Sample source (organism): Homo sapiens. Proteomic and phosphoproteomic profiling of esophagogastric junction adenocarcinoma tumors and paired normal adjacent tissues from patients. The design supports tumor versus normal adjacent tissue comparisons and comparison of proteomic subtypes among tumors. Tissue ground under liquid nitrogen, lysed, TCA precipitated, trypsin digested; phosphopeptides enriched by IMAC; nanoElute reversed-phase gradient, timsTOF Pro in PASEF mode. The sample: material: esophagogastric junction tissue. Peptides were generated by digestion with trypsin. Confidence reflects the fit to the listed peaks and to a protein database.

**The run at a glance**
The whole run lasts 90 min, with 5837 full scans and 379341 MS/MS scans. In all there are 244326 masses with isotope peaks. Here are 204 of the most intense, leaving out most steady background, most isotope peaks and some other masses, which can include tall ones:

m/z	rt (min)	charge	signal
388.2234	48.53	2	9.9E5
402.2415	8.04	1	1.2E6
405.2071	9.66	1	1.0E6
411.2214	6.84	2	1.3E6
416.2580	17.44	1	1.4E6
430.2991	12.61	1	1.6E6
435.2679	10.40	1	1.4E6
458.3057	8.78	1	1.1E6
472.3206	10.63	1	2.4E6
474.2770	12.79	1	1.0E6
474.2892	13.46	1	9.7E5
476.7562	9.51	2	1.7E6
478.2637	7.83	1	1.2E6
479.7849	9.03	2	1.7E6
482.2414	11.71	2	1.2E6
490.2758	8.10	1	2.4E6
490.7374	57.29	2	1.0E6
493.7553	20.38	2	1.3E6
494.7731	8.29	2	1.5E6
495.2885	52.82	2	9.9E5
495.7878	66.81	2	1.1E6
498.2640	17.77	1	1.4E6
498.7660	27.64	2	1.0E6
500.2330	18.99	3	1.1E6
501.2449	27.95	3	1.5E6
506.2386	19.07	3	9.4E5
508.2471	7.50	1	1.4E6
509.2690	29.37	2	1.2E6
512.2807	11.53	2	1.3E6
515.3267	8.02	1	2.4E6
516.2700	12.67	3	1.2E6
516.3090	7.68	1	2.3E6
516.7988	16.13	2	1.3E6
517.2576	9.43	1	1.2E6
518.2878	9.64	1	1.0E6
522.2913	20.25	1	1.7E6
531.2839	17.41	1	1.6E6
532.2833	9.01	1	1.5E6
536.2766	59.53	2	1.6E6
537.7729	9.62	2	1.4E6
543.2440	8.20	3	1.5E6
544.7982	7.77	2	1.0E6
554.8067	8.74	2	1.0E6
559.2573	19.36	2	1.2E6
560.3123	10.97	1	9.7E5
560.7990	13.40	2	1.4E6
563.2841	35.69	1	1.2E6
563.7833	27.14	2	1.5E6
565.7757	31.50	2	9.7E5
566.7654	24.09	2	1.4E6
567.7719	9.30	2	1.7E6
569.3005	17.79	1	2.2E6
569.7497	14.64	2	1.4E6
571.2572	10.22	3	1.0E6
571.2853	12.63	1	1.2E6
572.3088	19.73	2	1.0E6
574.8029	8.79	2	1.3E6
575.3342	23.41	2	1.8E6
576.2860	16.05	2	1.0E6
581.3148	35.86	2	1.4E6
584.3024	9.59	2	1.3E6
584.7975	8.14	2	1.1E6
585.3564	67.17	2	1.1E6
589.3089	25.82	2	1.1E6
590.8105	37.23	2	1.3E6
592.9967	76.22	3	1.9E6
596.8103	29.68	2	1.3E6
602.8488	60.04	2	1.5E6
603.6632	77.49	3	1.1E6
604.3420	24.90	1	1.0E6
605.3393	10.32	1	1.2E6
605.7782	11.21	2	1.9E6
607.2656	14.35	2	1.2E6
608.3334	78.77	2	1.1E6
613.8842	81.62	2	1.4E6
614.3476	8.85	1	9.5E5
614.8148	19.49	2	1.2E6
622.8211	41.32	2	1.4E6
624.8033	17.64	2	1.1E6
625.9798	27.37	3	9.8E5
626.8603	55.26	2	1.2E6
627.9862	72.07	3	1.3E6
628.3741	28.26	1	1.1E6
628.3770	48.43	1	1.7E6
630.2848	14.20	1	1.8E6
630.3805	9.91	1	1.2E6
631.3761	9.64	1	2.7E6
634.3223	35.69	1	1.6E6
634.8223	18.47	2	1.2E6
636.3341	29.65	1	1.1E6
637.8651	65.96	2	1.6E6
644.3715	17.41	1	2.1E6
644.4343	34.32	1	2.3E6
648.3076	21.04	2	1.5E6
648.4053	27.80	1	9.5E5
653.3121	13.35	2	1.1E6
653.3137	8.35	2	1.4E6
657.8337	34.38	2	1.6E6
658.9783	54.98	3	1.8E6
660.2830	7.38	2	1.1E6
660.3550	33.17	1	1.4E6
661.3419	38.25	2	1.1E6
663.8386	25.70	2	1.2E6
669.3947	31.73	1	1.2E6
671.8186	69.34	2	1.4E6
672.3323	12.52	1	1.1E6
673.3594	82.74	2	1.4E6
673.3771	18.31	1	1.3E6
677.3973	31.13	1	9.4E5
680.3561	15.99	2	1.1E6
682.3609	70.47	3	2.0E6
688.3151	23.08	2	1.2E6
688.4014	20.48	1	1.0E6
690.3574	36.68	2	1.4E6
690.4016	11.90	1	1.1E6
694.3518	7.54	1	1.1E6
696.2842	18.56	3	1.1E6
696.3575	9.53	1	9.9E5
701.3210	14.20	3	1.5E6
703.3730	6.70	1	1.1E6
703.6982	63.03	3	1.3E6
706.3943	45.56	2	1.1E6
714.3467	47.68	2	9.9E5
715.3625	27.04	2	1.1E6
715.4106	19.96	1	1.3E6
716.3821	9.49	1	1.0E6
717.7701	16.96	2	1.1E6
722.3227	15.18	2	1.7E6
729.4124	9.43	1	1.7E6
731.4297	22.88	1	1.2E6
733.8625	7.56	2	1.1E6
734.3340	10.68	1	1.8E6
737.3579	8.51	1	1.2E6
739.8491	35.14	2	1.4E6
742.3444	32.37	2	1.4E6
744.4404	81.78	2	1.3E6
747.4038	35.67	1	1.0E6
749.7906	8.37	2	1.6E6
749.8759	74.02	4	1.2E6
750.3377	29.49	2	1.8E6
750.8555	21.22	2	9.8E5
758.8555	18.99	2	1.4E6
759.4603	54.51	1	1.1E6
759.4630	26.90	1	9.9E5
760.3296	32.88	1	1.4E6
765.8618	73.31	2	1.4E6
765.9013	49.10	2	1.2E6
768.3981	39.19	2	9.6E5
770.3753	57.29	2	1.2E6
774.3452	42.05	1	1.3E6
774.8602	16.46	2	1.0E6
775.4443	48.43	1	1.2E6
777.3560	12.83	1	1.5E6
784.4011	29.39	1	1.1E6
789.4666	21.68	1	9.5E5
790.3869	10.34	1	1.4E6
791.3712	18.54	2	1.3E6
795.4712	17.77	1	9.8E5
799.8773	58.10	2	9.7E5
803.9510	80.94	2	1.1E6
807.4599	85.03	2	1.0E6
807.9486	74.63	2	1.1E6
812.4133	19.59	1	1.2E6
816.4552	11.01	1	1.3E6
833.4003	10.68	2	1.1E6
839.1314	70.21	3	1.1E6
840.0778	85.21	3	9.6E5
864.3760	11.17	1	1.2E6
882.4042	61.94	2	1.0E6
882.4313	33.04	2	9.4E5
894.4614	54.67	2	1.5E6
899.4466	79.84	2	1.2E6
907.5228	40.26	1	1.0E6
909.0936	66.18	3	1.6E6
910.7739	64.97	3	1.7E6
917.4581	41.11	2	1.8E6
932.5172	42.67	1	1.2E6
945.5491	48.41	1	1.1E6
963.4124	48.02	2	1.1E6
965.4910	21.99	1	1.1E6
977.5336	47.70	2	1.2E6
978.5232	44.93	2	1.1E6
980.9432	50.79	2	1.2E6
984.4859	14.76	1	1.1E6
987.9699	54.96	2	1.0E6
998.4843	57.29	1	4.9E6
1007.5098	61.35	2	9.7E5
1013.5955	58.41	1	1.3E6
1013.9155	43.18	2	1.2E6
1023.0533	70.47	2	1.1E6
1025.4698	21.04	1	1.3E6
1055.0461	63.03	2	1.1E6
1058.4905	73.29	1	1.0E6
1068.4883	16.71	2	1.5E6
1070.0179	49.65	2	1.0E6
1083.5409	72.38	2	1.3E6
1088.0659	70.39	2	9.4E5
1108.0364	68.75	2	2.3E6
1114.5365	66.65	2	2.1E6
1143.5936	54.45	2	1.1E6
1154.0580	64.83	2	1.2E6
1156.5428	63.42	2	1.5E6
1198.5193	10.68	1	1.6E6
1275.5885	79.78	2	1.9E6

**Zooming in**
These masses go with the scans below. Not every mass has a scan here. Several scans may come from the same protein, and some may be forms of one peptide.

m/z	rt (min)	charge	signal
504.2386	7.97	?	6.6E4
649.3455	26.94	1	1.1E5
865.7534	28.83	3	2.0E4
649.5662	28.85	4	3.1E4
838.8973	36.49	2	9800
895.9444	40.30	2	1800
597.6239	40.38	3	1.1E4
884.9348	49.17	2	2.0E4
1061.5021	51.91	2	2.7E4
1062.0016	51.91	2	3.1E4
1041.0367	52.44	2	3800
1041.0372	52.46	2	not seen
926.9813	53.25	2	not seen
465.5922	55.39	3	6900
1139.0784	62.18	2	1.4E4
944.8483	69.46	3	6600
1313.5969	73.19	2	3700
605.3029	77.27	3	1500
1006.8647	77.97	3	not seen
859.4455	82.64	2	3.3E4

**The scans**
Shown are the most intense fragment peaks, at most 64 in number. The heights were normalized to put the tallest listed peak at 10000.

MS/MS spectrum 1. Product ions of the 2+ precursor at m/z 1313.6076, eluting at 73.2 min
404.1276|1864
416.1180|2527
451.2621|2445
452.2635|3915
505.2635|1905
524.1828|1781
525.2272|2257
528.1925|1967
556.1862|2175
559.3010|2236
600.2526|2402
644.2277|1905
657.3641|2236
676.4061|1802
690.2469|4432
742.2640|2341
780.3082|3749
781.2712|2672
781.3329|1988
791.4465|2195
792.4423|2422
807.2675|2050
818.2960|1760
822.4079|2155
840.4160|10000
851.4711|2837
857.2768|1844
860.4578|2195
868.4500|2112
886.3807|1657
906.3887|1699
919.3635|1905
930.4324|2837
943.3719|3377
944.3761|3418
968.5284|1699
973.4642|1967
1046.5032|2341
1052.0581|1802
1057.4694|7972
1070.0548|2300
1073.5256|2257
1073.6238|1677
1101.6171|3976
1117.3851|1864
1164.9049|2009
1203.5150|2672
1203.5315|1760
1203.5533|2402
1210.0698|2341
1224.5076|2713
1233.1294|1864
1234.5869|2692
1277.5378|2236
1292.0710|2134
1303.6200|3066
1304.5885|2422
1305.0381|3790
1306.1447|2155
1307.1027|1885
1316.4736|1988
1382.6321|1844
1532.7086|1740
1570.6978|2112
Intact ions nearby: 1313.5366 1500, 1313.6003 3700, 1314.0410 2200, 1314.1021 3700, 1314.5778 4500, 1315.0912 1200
Fragment matches: 780.3082: y7, 944.3761: y8 isotope, 943.3719: y8, 1304.5885: parent-H2O++, 860.4578: b9-H2O, 1570.6978: b15, 505.2635: y5, 1203.5315: y10
Best candidate: FLATSIASSDDDSLFIYDC[Carbamidomethyl]SAAEK
Estimated confidence: 0.60
Alternative assignments: n/a
Protein: tRNA (guanine-N(7)-)-methyltransferase non-catalytic subunit WDR4 (WDR4, P57081), if the peptide is right

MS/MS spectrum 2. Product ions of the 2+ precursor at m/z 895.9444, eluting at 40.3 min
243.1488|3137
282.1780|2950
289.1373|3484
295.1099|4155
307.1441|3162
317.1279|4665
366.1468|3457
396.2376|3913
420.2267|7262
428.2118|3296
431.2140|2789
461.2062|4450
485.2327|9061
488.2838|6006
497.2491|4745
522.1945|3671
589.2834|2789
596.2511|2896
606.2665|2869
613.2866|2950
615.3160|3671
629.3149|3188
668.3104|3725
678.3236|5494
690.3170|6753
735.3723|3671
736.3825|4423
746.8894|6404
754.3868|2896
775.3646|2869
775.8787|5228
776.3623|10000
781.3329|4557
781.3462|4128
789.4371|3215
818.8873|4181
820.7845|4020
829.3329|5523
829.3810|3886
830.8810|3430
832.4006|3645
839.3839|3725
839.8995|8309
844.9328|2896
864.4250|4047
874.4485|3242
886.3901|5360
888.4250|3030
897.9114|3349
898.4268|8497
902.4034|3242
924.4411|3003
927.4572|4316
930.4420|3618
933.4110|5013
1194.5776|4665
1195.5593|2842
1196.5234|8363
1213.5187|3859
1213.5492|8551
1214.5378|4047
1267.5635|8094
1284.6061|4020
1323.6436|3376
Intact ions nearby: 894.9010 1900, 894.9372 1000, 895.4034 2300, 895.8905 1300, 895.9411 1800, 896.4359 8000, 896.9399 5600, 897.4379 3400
Fragment matches: 420.2267: y3, 927.4572: y8, 864.4250: b7, 1284.6061: b11, 839.3839: y14++, 735.3723: b6, 830.8810: y14-NH3++, 307.1441: y2, 775.3646: y13++
Best candidate: IQLDQHEGSYLSIC[Carbamidomethyl]K
Estimated confidence: 0.65
Alternative assignments: n/a
Protein: 26S proteasome non-ATPase regulatory subunit 12 (PSMD12, O00232), if the peptide is right

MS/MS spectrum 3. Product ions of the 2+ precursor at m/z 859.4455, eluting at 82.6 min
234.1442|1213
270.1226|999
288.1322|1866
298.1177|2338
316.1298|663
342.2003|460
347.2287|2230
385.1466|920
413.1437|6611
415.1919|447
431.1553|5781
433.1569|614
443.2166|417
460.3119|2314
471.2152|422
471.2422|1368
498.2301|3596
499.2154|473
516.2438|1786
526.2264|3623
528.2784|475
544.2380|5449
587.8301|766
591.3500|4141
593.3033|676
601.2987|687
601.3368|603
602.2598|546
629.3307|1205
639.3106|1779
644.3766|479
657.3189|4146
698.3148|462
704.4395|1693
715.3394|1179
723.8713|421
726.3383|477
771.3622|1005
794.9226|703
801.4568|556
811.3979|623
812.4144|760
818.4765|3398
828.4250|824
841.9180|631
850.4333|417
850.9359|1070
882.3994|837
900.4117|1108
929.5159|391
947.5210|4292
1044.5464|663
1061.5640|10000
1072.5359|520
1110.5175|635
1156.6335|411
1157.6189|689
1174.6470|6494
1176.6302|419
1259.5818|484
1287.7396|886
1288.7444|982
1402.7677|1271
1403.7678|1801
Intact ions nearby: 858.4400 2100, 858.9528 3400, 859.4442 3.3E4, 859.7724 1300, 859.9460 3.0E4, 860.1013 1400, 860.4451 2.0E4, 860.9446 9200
Fragment matches: 1061.5640: y9, 413.1437: b3-H2O, 1174.6470: y10, 431.1553: b3, 544.2380: b4, 947.5210: y8, 657.3189: b5, 591.3500: y5, 526.2264: b4-H2O, 818.4765: y7, 298.1177: b2-H2O, 460.3119: y4, 347.2287: y3, 288.1322: a2, 1403.7678: y12 isotope, 516.2438: a4, 639.3106: b5-H2O, 704.4395: y6, 1402.7677: y12, 234.1442: y2, 629.3307: a5, 900.4117: b7, 850.9359: parent-NH3++, 771.3622: b6, 1288.7444: y11 isotope, 1287.7396: y11, 882.3994: b7-H2O, 587.8301: y10++, 794.9226: y13++, 1157.6189: y10-NH3, 316.1298: b2, 1044.5464: y9-NH3, 1110.5175: b9-NH3, 801.4568: y7-NH3, 644.3766: y11++, 528.2784: internal WDLL, 342.2003: internal DLL, 471.2152: internal LNEN, 850.4333: parent-H2O++, 1156.6335: y10-H2O, 929.5159: y8-H2O
Best candidate: EWDLLNENIMLLSK
Estimated confidence: 0.99
Alternative assignments: n/a
Protein: 26S proteasome non-ATPase regulatory subunit 12 (PSMD12, O00232)

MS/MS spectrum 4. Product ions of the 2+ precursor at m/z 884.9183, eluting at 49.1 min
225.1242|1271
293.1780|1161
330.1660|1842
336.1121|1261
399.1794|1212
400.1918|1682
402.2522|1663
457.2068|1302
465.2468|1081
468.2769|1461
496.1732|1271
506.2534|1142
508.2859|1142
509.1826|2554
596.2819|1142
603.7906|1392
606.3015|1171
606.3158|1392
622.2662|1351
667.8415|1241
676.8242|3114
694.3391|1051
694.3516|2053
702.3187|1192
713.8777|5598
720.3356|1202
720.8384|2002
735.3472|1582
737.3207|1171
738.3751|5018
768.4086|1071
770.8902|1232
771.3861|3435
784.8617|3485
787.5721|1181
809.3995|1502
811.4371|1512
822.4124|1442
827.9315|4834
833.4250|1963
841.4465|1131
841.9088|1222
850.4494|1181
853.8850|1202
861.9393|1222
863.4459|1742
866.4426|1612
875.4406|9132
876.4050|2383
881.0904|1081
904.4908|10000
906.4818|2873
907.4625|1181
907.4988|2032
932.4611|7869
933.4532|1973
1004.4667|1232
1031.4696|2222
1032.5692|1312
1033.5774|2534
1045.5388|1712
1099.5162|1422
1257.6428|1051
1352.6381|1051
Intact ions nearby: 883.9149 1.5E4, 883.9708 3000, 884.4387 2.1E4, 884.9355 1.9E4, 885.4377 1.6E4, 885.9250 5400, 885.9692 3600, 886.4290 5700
Fragment matches: 875.4406: y7, 932.4611: y8, 738.3751: y6, 784.8617: y13++, 676.8242: y11++, 876.4050: parent-NH3++, 1031.4696: b9, 720.8384: y12++ isotope, 330.1660: b3, 1045.5388: y9, 622.2662: b11-H2O++, 720.3356: y12++, 508.2859: y4, 1352.6381: y11
Best candidate: SIESFC[Carbamidomethyl]LGHTEFVSR
Estimated confidence: 0.99
Alternative assignments: n/a
Protein: tRNA (guanine-N(7)-)-methyltransferase non-catalytic subunit WDR4 (WDR4, P57081)

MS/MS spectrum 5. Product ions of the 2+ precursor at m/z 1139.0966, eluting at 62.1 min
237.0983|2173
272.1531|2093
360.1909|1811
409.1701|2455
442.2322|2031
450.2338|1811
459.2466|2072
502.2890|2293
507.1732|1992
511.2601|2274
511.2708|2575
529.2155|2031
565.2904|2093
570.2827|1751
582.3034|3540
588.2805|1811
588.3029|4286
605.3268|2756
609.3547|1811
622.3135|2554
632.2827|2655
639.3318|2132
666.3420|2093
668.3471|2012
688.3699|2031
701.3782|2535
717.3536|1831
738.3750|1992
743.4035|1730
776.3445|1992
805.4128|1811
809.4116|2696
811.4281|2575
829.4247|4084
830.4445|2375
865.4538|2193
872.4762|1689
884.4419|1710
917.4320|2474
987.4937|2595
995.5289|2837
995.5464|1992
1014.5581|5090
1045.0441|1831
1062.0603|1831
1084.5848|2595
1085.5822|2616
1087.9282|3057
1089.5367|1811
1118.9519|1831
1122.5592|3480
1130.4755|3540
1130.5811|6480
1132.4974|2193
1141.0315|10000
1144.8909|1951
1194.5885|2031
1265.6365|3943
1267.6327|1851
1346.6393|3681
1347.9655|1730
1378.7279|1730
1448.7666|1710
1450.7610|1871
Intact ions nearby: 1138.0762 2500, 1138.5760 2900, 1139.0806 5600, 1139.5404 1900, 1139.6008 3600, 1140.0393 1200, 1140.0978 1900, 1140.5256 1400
Fragment matches: 1130.5811: parent-NH3++, 588.3029: b6, 829.4247: b8, 1122.5592: y11, 809.4116: y8, 1085.5822: b11 isotope, 1084.5848: b11, 811.4281: b8-H2O, 701.3782: b7, 511.2601: y5, 639.3318: y6, 738.3750: y7, 995.5464: b10-H2O, 1450.7610: b15-H2O, 570.2827: b6-H2O, 1448.7666: y15
Best candidate: QTASVTLQAIAAQNAAVQAVNAH
Estimated confidence: 0.70
Alternative assignments: n/a
Protein: MICOS complex subunit MIC60 (IMMT, Q16891), if the peptide is right

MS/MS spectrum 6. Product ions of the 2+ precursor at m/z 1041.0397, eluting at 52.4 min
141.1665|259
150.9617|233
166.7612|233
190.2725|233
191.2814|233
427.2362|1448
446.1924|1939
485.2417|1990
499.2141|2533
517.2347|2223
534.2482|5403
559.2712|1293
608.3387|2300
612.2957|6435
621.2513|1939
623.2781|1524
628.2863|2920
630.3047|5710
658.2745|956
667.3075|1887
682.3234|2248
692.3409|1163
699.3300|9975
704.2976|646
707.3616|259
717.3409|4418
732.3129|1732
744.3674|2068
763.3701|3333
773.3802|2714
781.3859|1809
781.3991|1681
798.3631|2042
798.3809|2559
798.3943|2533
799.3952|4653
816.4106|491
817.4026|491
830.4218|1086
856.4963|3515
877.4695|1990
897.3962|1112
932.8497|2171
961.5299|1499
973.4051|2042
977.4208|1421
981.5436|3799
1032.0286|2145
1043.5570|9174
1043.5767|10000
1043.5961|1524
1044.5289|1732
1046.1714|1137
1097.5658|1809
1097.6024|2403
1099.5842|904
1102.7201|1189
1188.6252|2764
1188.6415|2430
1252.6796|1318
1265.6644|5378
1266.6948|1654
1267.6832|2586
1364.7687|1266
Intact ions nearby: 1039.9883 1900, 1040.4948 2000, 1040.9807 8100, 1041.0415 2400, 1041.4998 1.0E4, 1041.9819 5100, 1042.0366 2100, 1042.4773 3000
Fragment matches: 699.3300: b8-H2O, 612.2957: b7-H2O, 630.3047: b7, 1265.6644: y12, 717.3409: b8, 499.2141: b6-H2O, 798.3943: b9-H2O, 517.2347: b6, 1032.0286: parent-H2O++, 1097.5658: y10, 1364.7687: y13, 830.4218: y7, 816.4106: b9
Best candidate: ATAGDTLSVPAPAVQPEESLK
Estimated confidence: 0.35
Alternative assignments: n/a
Protein: a variant or close relative of MICOS complex subunit MIC60 (IMMT, Q16891), if the peptide is right

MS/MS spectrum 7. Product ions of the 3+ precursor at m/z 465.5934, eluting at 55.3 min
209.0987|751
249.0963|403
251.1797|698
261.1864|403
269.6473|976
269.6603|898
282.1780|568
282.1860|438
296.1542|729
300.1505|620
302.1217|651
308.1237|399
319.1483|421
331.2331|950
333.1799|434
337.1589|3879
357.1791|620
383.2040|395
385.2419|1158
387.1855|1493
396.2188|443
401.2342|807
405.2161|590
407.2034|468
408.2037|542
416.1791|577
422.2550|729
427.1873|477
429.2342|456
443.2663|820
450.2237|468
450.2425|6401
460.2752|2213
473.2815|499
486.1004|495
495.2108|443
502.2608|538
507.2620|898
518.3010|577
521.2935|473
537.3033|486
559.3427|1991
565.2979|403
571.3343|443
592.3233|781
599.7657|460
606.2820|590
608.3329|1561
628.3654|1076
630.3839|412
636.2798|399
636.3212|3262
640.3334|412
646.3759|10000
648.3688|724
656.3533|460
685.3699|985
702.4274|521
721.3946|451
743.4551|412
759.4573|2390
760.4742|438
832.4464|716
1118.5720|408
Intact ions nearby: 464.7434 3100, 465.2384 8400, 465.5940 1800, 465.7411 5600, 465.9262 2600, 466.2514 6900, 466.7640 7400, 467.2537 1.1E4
Fragment matches: 646.3759: y6, 450.2425: b4, 337.1589: b3, 636.3212: b5, 759.4573: y7, 460.2752: y4, 559.3427: y5, 387.1855: internal SVEA, 628.3654: y6-H2O, 331.2331: y3, 521.2935: y9-NH3++, 429.2342: internal LSVE, 319.1483: b3-H2O, 1118.5720: b10-NH3
Best candidate: AHQLWLSVEALK
Estimated confidence: 0.99
Alternative assignments: n/a
Protein: MICOS complex subunit MIC60 (IMMT, Q16891)

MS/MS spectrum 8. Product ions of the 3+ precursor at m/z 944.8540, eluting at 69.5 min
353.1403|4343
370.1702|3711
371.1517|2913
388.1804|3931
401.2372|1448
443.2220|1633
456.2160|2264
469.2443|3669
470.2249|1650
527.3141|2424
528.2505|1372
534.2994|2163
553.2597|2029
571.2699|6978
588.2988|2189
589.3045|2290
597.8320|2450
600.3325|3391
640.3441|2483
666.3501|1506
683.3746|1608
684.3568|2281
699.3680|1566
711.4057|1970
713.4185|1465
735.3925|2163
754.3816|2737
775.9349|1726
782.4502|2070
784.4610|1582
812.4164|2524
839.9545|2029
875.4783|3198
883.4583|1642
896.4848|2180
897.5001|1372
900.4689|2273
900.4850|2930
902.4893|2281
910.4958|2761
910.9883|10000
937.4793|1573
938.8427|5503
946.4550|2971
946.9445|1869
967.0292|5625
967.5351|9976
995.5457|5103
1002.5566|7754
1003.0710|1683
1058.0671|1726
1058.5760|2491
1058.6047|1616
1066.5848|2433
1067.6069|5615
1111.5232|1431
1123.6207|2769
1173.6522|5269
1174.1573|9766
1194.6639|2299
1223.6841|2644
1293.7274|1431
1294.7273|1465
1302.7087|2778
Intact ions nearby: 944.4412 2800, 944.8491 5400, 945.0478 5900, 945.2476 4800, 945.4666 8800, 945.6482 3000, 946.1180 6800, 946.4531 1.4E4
Fragment matches: 967.5351: y19++ isotope, 1174.1573: y23++ isotope, 1002.5566: y20++, 571.2699: b6-NH3, 967.0292: y19++, 938.8427: parent-H2O+++, 1173.6522: y23++, 995.5457: y9, 388.1804: b4, 370.1702: b4-H2O, 469.2443: b5-H2O, 900.4850: b9, 371.1517: b4-NH3, 910.4958: y18++, 812.4164: b8-NH3, 1058.5760: y21-NH3++ isotope, 597.8320: y11++, 1066.5848: y10, 1194.6639: y11, 684.3568: b7-NH3, 588.2988: b6, 896.4848: y8, 782.4502: y7, 711.4057: y6, 1058.0671: y21-NH3++, 470.2249: b5-NH3, 883.4583: b9-NH3, 683.3746: b7-H2O, 1294.7273: y12 isotope, 401.2372: internal SVTL, 1293.7274: y12
Best candidate: QTASVTLQAIAAQNAAVQAVNAHSNILK
Estimated confidence: 0.90
Alternative assignments: n/a
Protein: MICOS complex subunit MIC60 (IMMT, Q16891)

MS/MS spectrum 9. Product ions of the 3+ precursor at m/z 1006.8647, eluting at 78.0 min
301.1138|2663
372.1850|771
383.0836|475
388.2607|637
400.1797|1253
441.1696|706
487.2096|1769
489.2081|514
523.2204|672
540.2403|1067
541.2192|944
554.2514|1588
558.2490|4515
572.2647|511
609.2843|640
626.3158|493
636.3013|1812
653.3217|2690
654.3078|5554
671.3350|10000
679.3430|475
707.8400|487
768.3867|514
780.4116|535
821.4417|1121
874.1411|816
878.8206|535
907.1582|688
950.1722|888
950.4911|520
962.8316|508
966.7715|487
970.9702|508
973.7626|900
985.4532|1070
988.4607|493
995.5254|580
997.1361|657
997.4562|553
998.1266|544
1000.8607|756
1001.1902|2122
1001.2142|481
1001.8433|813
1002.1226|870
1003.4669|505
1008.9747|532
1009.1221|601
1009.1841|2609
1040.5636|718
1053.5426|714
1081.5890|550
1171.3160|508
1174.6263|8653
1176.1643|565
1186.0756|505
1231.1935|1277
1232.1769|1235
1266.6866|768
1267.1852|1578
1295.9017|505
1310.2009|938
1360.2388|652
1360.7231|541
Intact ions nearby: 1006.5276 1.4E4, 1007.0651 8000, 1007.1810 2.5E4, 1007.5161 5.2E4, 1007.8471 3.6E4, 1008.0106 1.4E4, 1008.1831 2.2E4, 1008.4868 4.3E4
Fragment matches: 671.3350: b7, 1174.6263: y22++, 654.3078: b7-NH3, 558.2490: b6, 653.3217: b7-H2O, 301.1138: b3, 1001.1902: parent-NH3+++, 487.2096: b5, 1267.1852: y24++ isotope, 400.1797: b4, 540.2403: b6-H2O, 541.2192: b6-NH3, 1310.2009: y25++, 372.1850: a4, 1266.6866: y24++, 1000.8607: parent-H2O+++, 768.3867: b8
Best candidate: GNEVSALPATLDSLSIHQLAAQGELDQLK
Estimated confidence: 0.90
Alternative assignments: n/a
Protein: DNA-binding protein RFXANK (RFXANK, O14593)

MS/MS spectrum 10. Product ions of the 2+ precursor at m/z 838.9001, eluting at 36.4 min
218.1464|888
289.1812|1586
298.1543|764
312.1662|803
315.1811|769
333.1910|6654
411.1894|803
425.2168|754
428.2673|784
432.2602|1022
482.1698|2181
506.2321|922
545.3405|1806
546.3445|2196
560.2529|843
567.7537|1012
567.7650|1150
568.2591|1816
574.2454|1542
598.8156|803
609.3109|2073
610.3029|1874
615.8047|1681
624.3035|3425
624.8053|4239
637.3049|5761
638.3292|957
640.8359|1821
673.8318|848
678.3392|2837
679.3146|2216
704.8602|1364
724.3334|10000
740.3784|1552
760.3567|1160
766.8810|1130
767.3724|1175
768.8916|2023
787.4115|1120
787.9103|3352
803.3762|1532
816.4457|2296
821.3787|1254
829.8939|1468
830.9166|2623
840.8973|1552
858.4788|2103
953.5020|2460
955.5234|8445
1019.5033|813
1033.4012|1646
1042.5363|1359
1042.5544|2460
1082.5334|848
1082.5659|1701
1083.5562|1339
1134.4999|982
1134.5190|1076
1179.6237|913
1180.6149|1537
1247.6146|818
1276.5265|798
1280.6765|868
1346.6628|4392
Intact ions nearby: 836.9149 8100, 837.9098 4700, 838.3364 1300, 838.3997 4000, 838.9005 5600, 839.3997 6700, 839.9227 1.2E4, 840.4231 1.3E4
Fragment matches: 678.3392: y12++, 953.5020: y9, 816.4457: y8, 482.1698: b4, 1033.4012: b9, 803.3762: y14++, 829.8939: parent-H2O++, 218.1464: y2, 1082.5334: y10
Best candidate: ASYC[Carbamidomethyl]IEHGDLELAAK
Estimated confidence: 0.90
Alternative assignments: n/a
Protein: MICOS complex subunit MIC60 (IMMT, Q16891)

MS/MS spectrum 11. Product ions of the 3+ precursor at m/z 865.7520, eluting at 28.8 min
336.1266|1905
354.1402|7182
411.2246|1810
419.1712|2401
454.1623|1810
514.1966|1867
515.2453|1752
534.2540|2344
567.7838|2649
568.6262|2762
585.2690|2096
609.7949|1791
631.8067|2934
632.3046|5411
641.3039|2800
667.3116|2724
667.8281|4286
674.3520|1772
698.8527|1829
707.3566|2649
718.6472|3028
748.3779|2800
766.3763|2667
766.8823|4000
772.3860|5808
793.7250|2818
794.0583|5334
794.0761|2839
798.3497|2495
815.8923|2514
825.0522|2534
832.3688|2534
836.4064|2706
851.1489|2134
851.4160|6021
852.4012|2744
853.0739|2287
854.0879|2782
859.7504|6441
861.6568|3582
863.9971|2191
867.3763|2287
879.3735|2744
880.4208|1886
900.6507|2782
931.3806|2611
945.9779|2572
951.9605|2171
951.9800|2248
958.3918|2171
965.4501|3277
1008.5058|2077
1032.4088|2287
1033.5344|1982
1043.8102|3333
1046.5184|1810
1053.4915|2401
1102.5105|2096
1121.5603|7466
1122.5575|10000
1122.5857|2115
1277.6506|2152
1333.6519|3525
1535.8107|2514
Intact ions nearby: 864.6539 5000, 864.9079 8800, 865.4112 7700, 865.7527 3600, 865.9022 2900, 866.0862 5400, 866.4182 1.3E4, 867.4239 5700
Fragment matches: 1121.5603: y22++, 354.1402: b3, 859.7504: parent-H2O+++, 772.3860: b15++, 794.0583: y23+++ isotope, 766.8823: y15++ isotope, 1333.6519: y13, 965.4501: y9, 631.8067: b12++, 793.7250: y23+++, 879.3735: b8, 836.4064: y8, 766.3763: y15++, 707.3566: y7, 815.8923: b16++, 951.9800: y19++, 1102.5105: b22-NH3++, 1008.5058: y20++, 336.1266: b3-H2O, 880.4208: b17++, 609.7949: y12-H2O++
Best candidate: TDHPEIGEGKPTPALSEEASSSSIR
Estimated confidence: 0.90
Alternative assignments: n/a
Protein: MICOS complex subunit MIC60 (IMMT, Q16891)

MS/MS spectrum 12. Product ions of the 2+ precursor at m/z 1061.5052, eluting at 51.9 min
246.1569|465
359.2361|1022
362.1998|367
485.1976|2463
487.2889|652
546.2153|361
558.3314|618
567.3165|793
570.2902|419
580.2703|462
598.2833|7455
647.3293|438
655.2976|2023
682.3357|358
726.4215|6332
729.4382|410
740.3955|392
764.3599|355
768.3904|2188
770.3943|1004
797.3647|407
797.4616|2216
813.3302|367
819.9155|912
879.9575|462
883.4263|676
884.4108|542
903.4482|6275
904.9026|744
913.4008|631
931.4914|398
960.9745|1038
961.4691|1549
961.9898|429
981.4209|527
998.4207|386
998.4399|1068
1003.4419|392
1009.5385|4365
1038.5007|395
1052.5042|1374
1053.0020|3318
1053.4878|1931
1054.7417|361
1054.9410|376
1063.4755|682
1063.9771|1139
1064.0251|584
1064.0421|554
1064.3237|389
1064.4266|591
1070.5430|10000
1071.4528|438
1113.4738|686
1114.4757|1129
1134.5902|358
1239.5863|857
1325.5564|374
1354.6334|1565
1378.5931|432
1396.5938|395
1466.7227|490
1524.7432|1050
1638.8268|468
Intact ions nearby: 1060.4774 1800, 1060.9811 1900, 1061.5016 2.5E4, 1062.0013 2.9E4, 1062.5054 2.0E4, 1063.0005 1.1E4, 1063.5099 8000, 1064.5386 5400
Fragment matches: 598.2833: b6, 726.4215: y7, 903.4482: y18++, 1009.5385: y10, 1053.0020: parent-NH3++, 485.1976: b5, 797.4616: y8, 768.3904: b8, 655.2976: b7, 1354.6334: y13, 961.4691: y19++ isotope, 1052.5042: parent-H2O++, 998.4399: b10, 1524.7432: y15, 960.9745: y19++, 359.2361: y3, 1239.5863: y12, 567.3165: internal PALGLD, 1113.4738: b11, 883.4263: b9, 558.3314: y5, 981.4209: b10-NH3, 246.1569: y2, 580.2703: b6-H2O, 1378.5931: b14-H2O, 570.2902: a6, 1396.5938: b14, 740.3955: a8, 1325.5564: b13
Best candidate: NSDPALGLDDDPDAPAAQLAR
Estimated confidence: 0.99
Alternative assignments: n/a
Protein: ProSAAS (PCSK1N, Q9UHG2)

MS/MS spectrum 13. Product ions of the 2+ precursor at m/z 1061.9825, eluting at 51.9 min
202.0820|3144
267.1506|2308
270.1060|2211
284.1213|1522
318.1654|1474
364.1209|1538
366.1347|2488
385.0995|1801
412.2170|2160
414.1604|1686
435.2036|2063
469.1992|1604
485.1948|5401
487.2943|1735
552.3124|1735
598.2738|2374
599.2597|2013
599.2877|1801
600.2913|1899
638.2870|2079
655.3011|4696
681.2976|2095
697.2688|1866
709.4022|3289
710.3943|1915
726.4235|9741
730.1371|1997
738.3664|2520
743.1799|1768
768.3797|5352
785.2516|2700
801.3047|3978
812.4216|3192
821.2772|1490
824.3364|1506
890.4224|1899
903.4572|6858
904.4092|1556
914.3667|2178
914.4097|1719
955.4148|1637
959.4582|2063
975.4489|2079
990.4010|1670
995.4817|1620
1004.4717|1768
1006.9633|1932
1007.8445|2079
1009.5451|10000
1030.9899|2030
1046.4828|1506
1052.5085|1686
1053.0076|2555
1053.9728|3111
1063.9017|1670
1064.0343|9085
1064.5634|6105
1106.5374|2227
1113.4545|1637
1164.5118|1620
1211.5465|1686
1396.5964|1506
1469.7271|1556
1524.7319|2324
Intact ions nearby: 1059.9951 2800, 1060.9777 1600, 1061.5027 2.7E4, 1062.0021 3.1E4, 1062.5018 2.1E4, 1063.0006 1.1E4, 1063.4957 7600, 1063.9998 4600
Fragment matches: no ion series assigned
Best candidate: unidentified

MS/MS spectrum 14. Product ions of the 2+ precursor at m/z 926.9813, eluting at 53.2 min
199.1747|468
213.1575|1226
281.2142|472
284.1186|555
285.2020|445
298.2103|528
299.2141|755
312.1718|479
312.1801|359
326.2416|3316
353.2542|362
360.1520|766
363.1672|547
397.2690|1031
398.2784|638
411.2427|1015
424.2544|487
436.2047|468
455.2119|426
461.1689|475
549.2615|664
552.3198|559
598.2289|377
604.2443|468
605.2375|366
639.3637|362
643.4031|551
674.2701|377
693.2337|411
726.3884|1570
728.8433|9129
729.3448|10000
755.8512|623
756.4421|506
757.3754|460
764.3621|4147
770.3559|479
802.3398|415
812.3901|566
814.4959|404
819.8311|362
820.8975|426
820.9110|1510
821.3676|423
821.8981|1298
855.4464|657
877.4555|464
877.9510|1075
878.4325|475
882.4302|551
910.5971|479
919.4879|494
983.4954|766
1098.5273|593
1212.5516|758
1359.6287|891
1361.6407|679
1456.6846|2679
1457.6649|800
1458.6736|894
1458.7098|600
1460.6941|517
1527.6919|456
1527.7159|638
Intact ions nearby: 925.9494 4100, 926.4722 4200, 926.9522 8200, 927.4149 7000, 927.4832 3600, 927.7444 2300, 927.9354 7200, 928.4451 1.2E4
Fragment matches: 729.3448: y12++ isotope, 728.8433: y12++, 764.3621: y13++, 326.2416: b3, 1456.6846: y12, 726.3884: y6, 820.9110: y14++, 213.1575: b2, 411.2427: y3, 1359.6287: y11, 360.1520: internal PFD, 983.4954: y8, 1212.5516: y10, 549.2615: y9++, 1527.7159: y13, 755.8512: y13-NH3++, 812.3901: y14-NH3++, 298.2103: internal ILA, 756.4421: b7, 877.4555: y15++, 639.3637: y5, 312.1801: y2
Best candidate: VILAPFDNEQSDLVHR
Estimated confidence: 0.99
Alternative assignments: n/a
Protein: 26S proteasome non-ATPase regulatory subunit 12 (PSMD12, O00232)

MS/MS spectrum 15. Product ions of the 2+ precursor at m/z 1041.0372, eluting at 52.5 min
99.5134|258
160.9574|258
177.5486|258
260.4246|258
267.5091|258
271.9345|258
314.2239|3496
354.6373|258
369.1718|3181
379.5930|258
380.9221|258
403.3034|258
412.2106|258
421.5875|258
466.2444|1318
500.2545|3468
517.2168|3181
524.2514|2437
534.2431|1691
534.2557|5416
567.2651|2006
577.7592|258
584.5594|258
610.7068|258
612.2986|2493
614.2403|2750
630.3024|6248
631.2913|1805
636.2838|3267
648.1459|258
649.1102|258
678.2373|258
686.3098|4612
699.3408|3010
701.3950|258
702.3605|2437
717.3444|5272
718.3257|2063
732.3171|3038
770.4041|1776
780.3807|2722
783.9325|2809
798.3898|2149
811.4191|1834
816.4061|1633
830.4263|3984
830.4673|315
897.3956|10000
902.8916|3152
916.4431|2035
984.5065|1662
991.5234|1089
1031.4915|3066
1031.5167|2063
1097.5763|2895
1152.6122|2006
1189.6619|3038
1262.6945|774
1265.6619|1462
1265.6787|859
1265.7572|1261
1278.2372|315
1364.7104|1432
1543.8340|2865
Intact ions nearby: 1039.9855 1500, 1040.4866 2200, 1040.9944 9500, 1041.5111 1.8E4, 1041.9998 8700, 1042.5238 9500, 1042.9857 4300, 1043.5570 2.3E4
Fragment matches: 630.3024: b7, 717.3444: b8, 830.4263: y7, 517.2168: b6, 699.3408: b8-H2O, 1097.5763: y10, 612.2986: b7-H2O, 702.3605: y6, 798.3898: b9-H2O, 1152.6122: b13, 984.5065: b11, 816.4061: b9, 1265.6787: y12
Best candidate: ATAGDTLSVPAPAVQPEESLK
Estimated confidence: 0.40
Alternative assignments: n/a
Protein: a variant or close relative of MICOS complex subunit MIC60 (IMMT, Q16891), if the peptide is right

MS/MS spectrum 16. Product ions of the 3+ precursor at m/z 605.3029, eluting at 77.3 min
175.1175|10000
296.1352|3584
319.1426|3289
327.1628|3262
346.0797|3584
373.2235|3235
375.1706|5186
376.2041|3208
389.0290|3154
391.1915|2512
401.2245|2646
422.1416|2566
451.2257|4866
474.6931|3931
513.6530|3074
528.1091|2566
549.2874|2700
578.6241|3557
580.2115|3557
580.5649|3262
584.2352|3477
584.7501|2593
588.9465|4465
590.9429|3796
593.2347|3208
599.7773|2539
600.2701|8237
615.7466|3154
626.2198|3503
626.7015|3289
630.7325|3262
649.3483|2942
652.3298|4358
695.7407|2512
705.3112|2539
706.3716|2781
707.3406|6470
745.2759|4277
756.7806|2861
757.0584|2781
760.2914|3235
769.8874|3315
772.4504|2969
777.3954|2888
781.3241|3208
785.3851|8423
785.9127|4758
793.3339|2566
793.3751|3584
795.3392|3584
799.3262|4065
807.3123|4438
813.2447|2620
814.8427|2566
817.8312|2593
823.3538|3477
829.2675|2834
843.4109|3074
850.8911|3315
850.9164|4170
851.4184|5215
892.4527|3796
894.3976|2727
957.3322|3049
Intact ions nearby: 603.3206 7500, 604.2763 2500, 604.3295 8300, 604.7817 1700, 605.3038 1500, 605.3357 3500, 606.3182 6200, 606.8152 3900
Fragment matches: no ion series assigned
Best candidate: none found

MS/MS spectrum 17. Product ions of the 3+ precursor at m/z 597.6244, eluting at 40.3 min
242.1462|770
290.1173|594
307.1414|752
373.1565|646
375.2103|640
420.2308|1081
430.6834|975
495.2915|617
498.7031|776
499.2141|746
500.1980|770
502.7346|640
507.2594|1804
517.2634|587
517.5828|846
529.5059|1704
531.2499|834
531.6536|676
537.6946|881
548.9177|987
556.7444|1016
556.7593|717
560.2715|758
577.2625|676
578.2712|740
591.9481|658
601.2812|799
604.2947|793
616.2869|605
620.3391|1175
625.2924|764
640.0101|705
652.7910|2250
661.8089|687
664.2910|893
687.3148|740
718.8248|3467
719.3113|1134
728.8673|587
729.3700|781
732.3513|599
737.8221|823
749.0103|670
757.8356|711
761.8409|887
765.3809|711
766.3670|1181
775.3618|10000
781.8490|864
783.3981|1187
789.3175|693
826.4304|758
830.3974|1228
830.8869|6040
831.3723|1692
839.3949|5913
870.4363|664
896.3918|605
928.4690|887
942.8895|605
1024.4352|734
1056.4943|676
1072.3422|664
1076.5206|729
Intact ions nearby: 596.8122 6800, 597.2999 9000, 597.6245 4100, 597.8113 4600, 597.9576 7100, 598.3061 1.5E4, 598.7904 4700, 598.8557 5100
Fragment matches: 775.3618: y13++, 830.8869: y14-NH3++, 839.3949: y14++, 718.8248: y12++, 652.7910: y11-NH3++, 507.2594: y4, 830.3974: y14-H2O++, 783.3981: y6, 766.3670: y6-NH3, 620.3391: y5, 420.2308: y3, 242.1462: b2, 307.1414: y2, 765.3809: y6-H2O, 577.2625: b10-H2O++, 1056.4943: y9, 870.4363: y7, 591.9481: parent-NH3+++, 290.1173: y2-NH3
Best candidate: IQLDQHEGSYLSIC[Carbamidomethyl]K
Estimated confidence: 0.99
Alternative assignments: n/a
Protein: 26S proteasome non-ATPase regulatory subunit 12 (PSMD12, O00232)

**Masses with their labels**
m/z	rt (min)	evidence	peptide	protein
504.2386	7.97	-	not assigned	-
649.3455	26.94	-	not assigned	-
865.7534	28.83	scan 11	TDHPEIGEGKPTPALSEEASSSSIR	IMMT
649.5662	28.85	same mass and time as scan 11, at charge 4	TDHPEIGEGKPTPALSEEASSSSIR	IMMT
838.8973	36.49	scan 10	ASYC[Carbamidomethyl]IEHGDLELAAK	IMMT
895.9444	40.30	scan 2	IQLDQHEGSYLSIC[Carbamidomethyl]K (uncertain)	PSMD12, if the peptide is right
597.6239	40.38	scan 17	IQLDQHEGSYLSIC[Carbamidomethyl]K	PSMD12
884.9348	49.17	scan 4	SIESFC[Carbamidomethyl]LGHTEFVSR	WDR4
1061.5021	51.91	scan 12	NSDPALGLDDDPDAPAAQLAR	PCSK1N
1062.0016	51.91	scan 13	not assigned	-
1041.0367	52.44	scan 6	ATAGDTLSVPAPAVQPEESLK (only a guess)	a variant or close relative of IMMT, if the peptide is right
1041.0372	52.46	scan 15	ATAGDTLSVPAPAVQPEESLK (only a guess)	a variant or close relative of IMMT, if the peptide is right
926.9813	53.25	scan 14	VILAPFDNEQSDLVHR	PSMD12
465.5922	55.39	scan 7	AHQLWLSVEALK	IMMT
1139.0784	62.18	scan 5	QTASVTLQAIAAQNAAVQAVNAH (uncertain)	IMMT, if the peptide is right
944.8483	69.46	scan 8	QTASVTLQAIAAQNAAVQAVNAHSNILK	IMMT
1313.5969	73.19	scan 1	FLATSIASSDDDSLFIYDC[Carbamidomethyl]SAAEK (uncertain)	WDR4, if the peptide is right
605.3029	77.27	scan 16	not assigned	-
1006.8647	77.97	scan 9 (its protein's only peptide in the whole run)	GNEVSALPATLDSLSIHQLAAQGELDQLK	RFXANK (rests on one peptide)
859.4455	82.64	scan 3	EWDLLNENIMLLSK	PSMD12

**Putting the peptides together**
- Scans 3, 14 and 17: 3 peptides of 26S proteasome non-ATPase regulatory subunit 12 (PSMD12, O00232). These scans cover residues 79-92, 231-245 and 274-289 of its 456 residues. Scan 2 may belong here too.
- Scans 7, 8, 10 and 11: 4 peptides of MICOS complex subunit MIC60 (IMMT, Q16891). These scans cover residues 171-195, 230-257, 566-577 and 694-708 of its 758 residues. Scans 5, 6 and 15 may belong here too.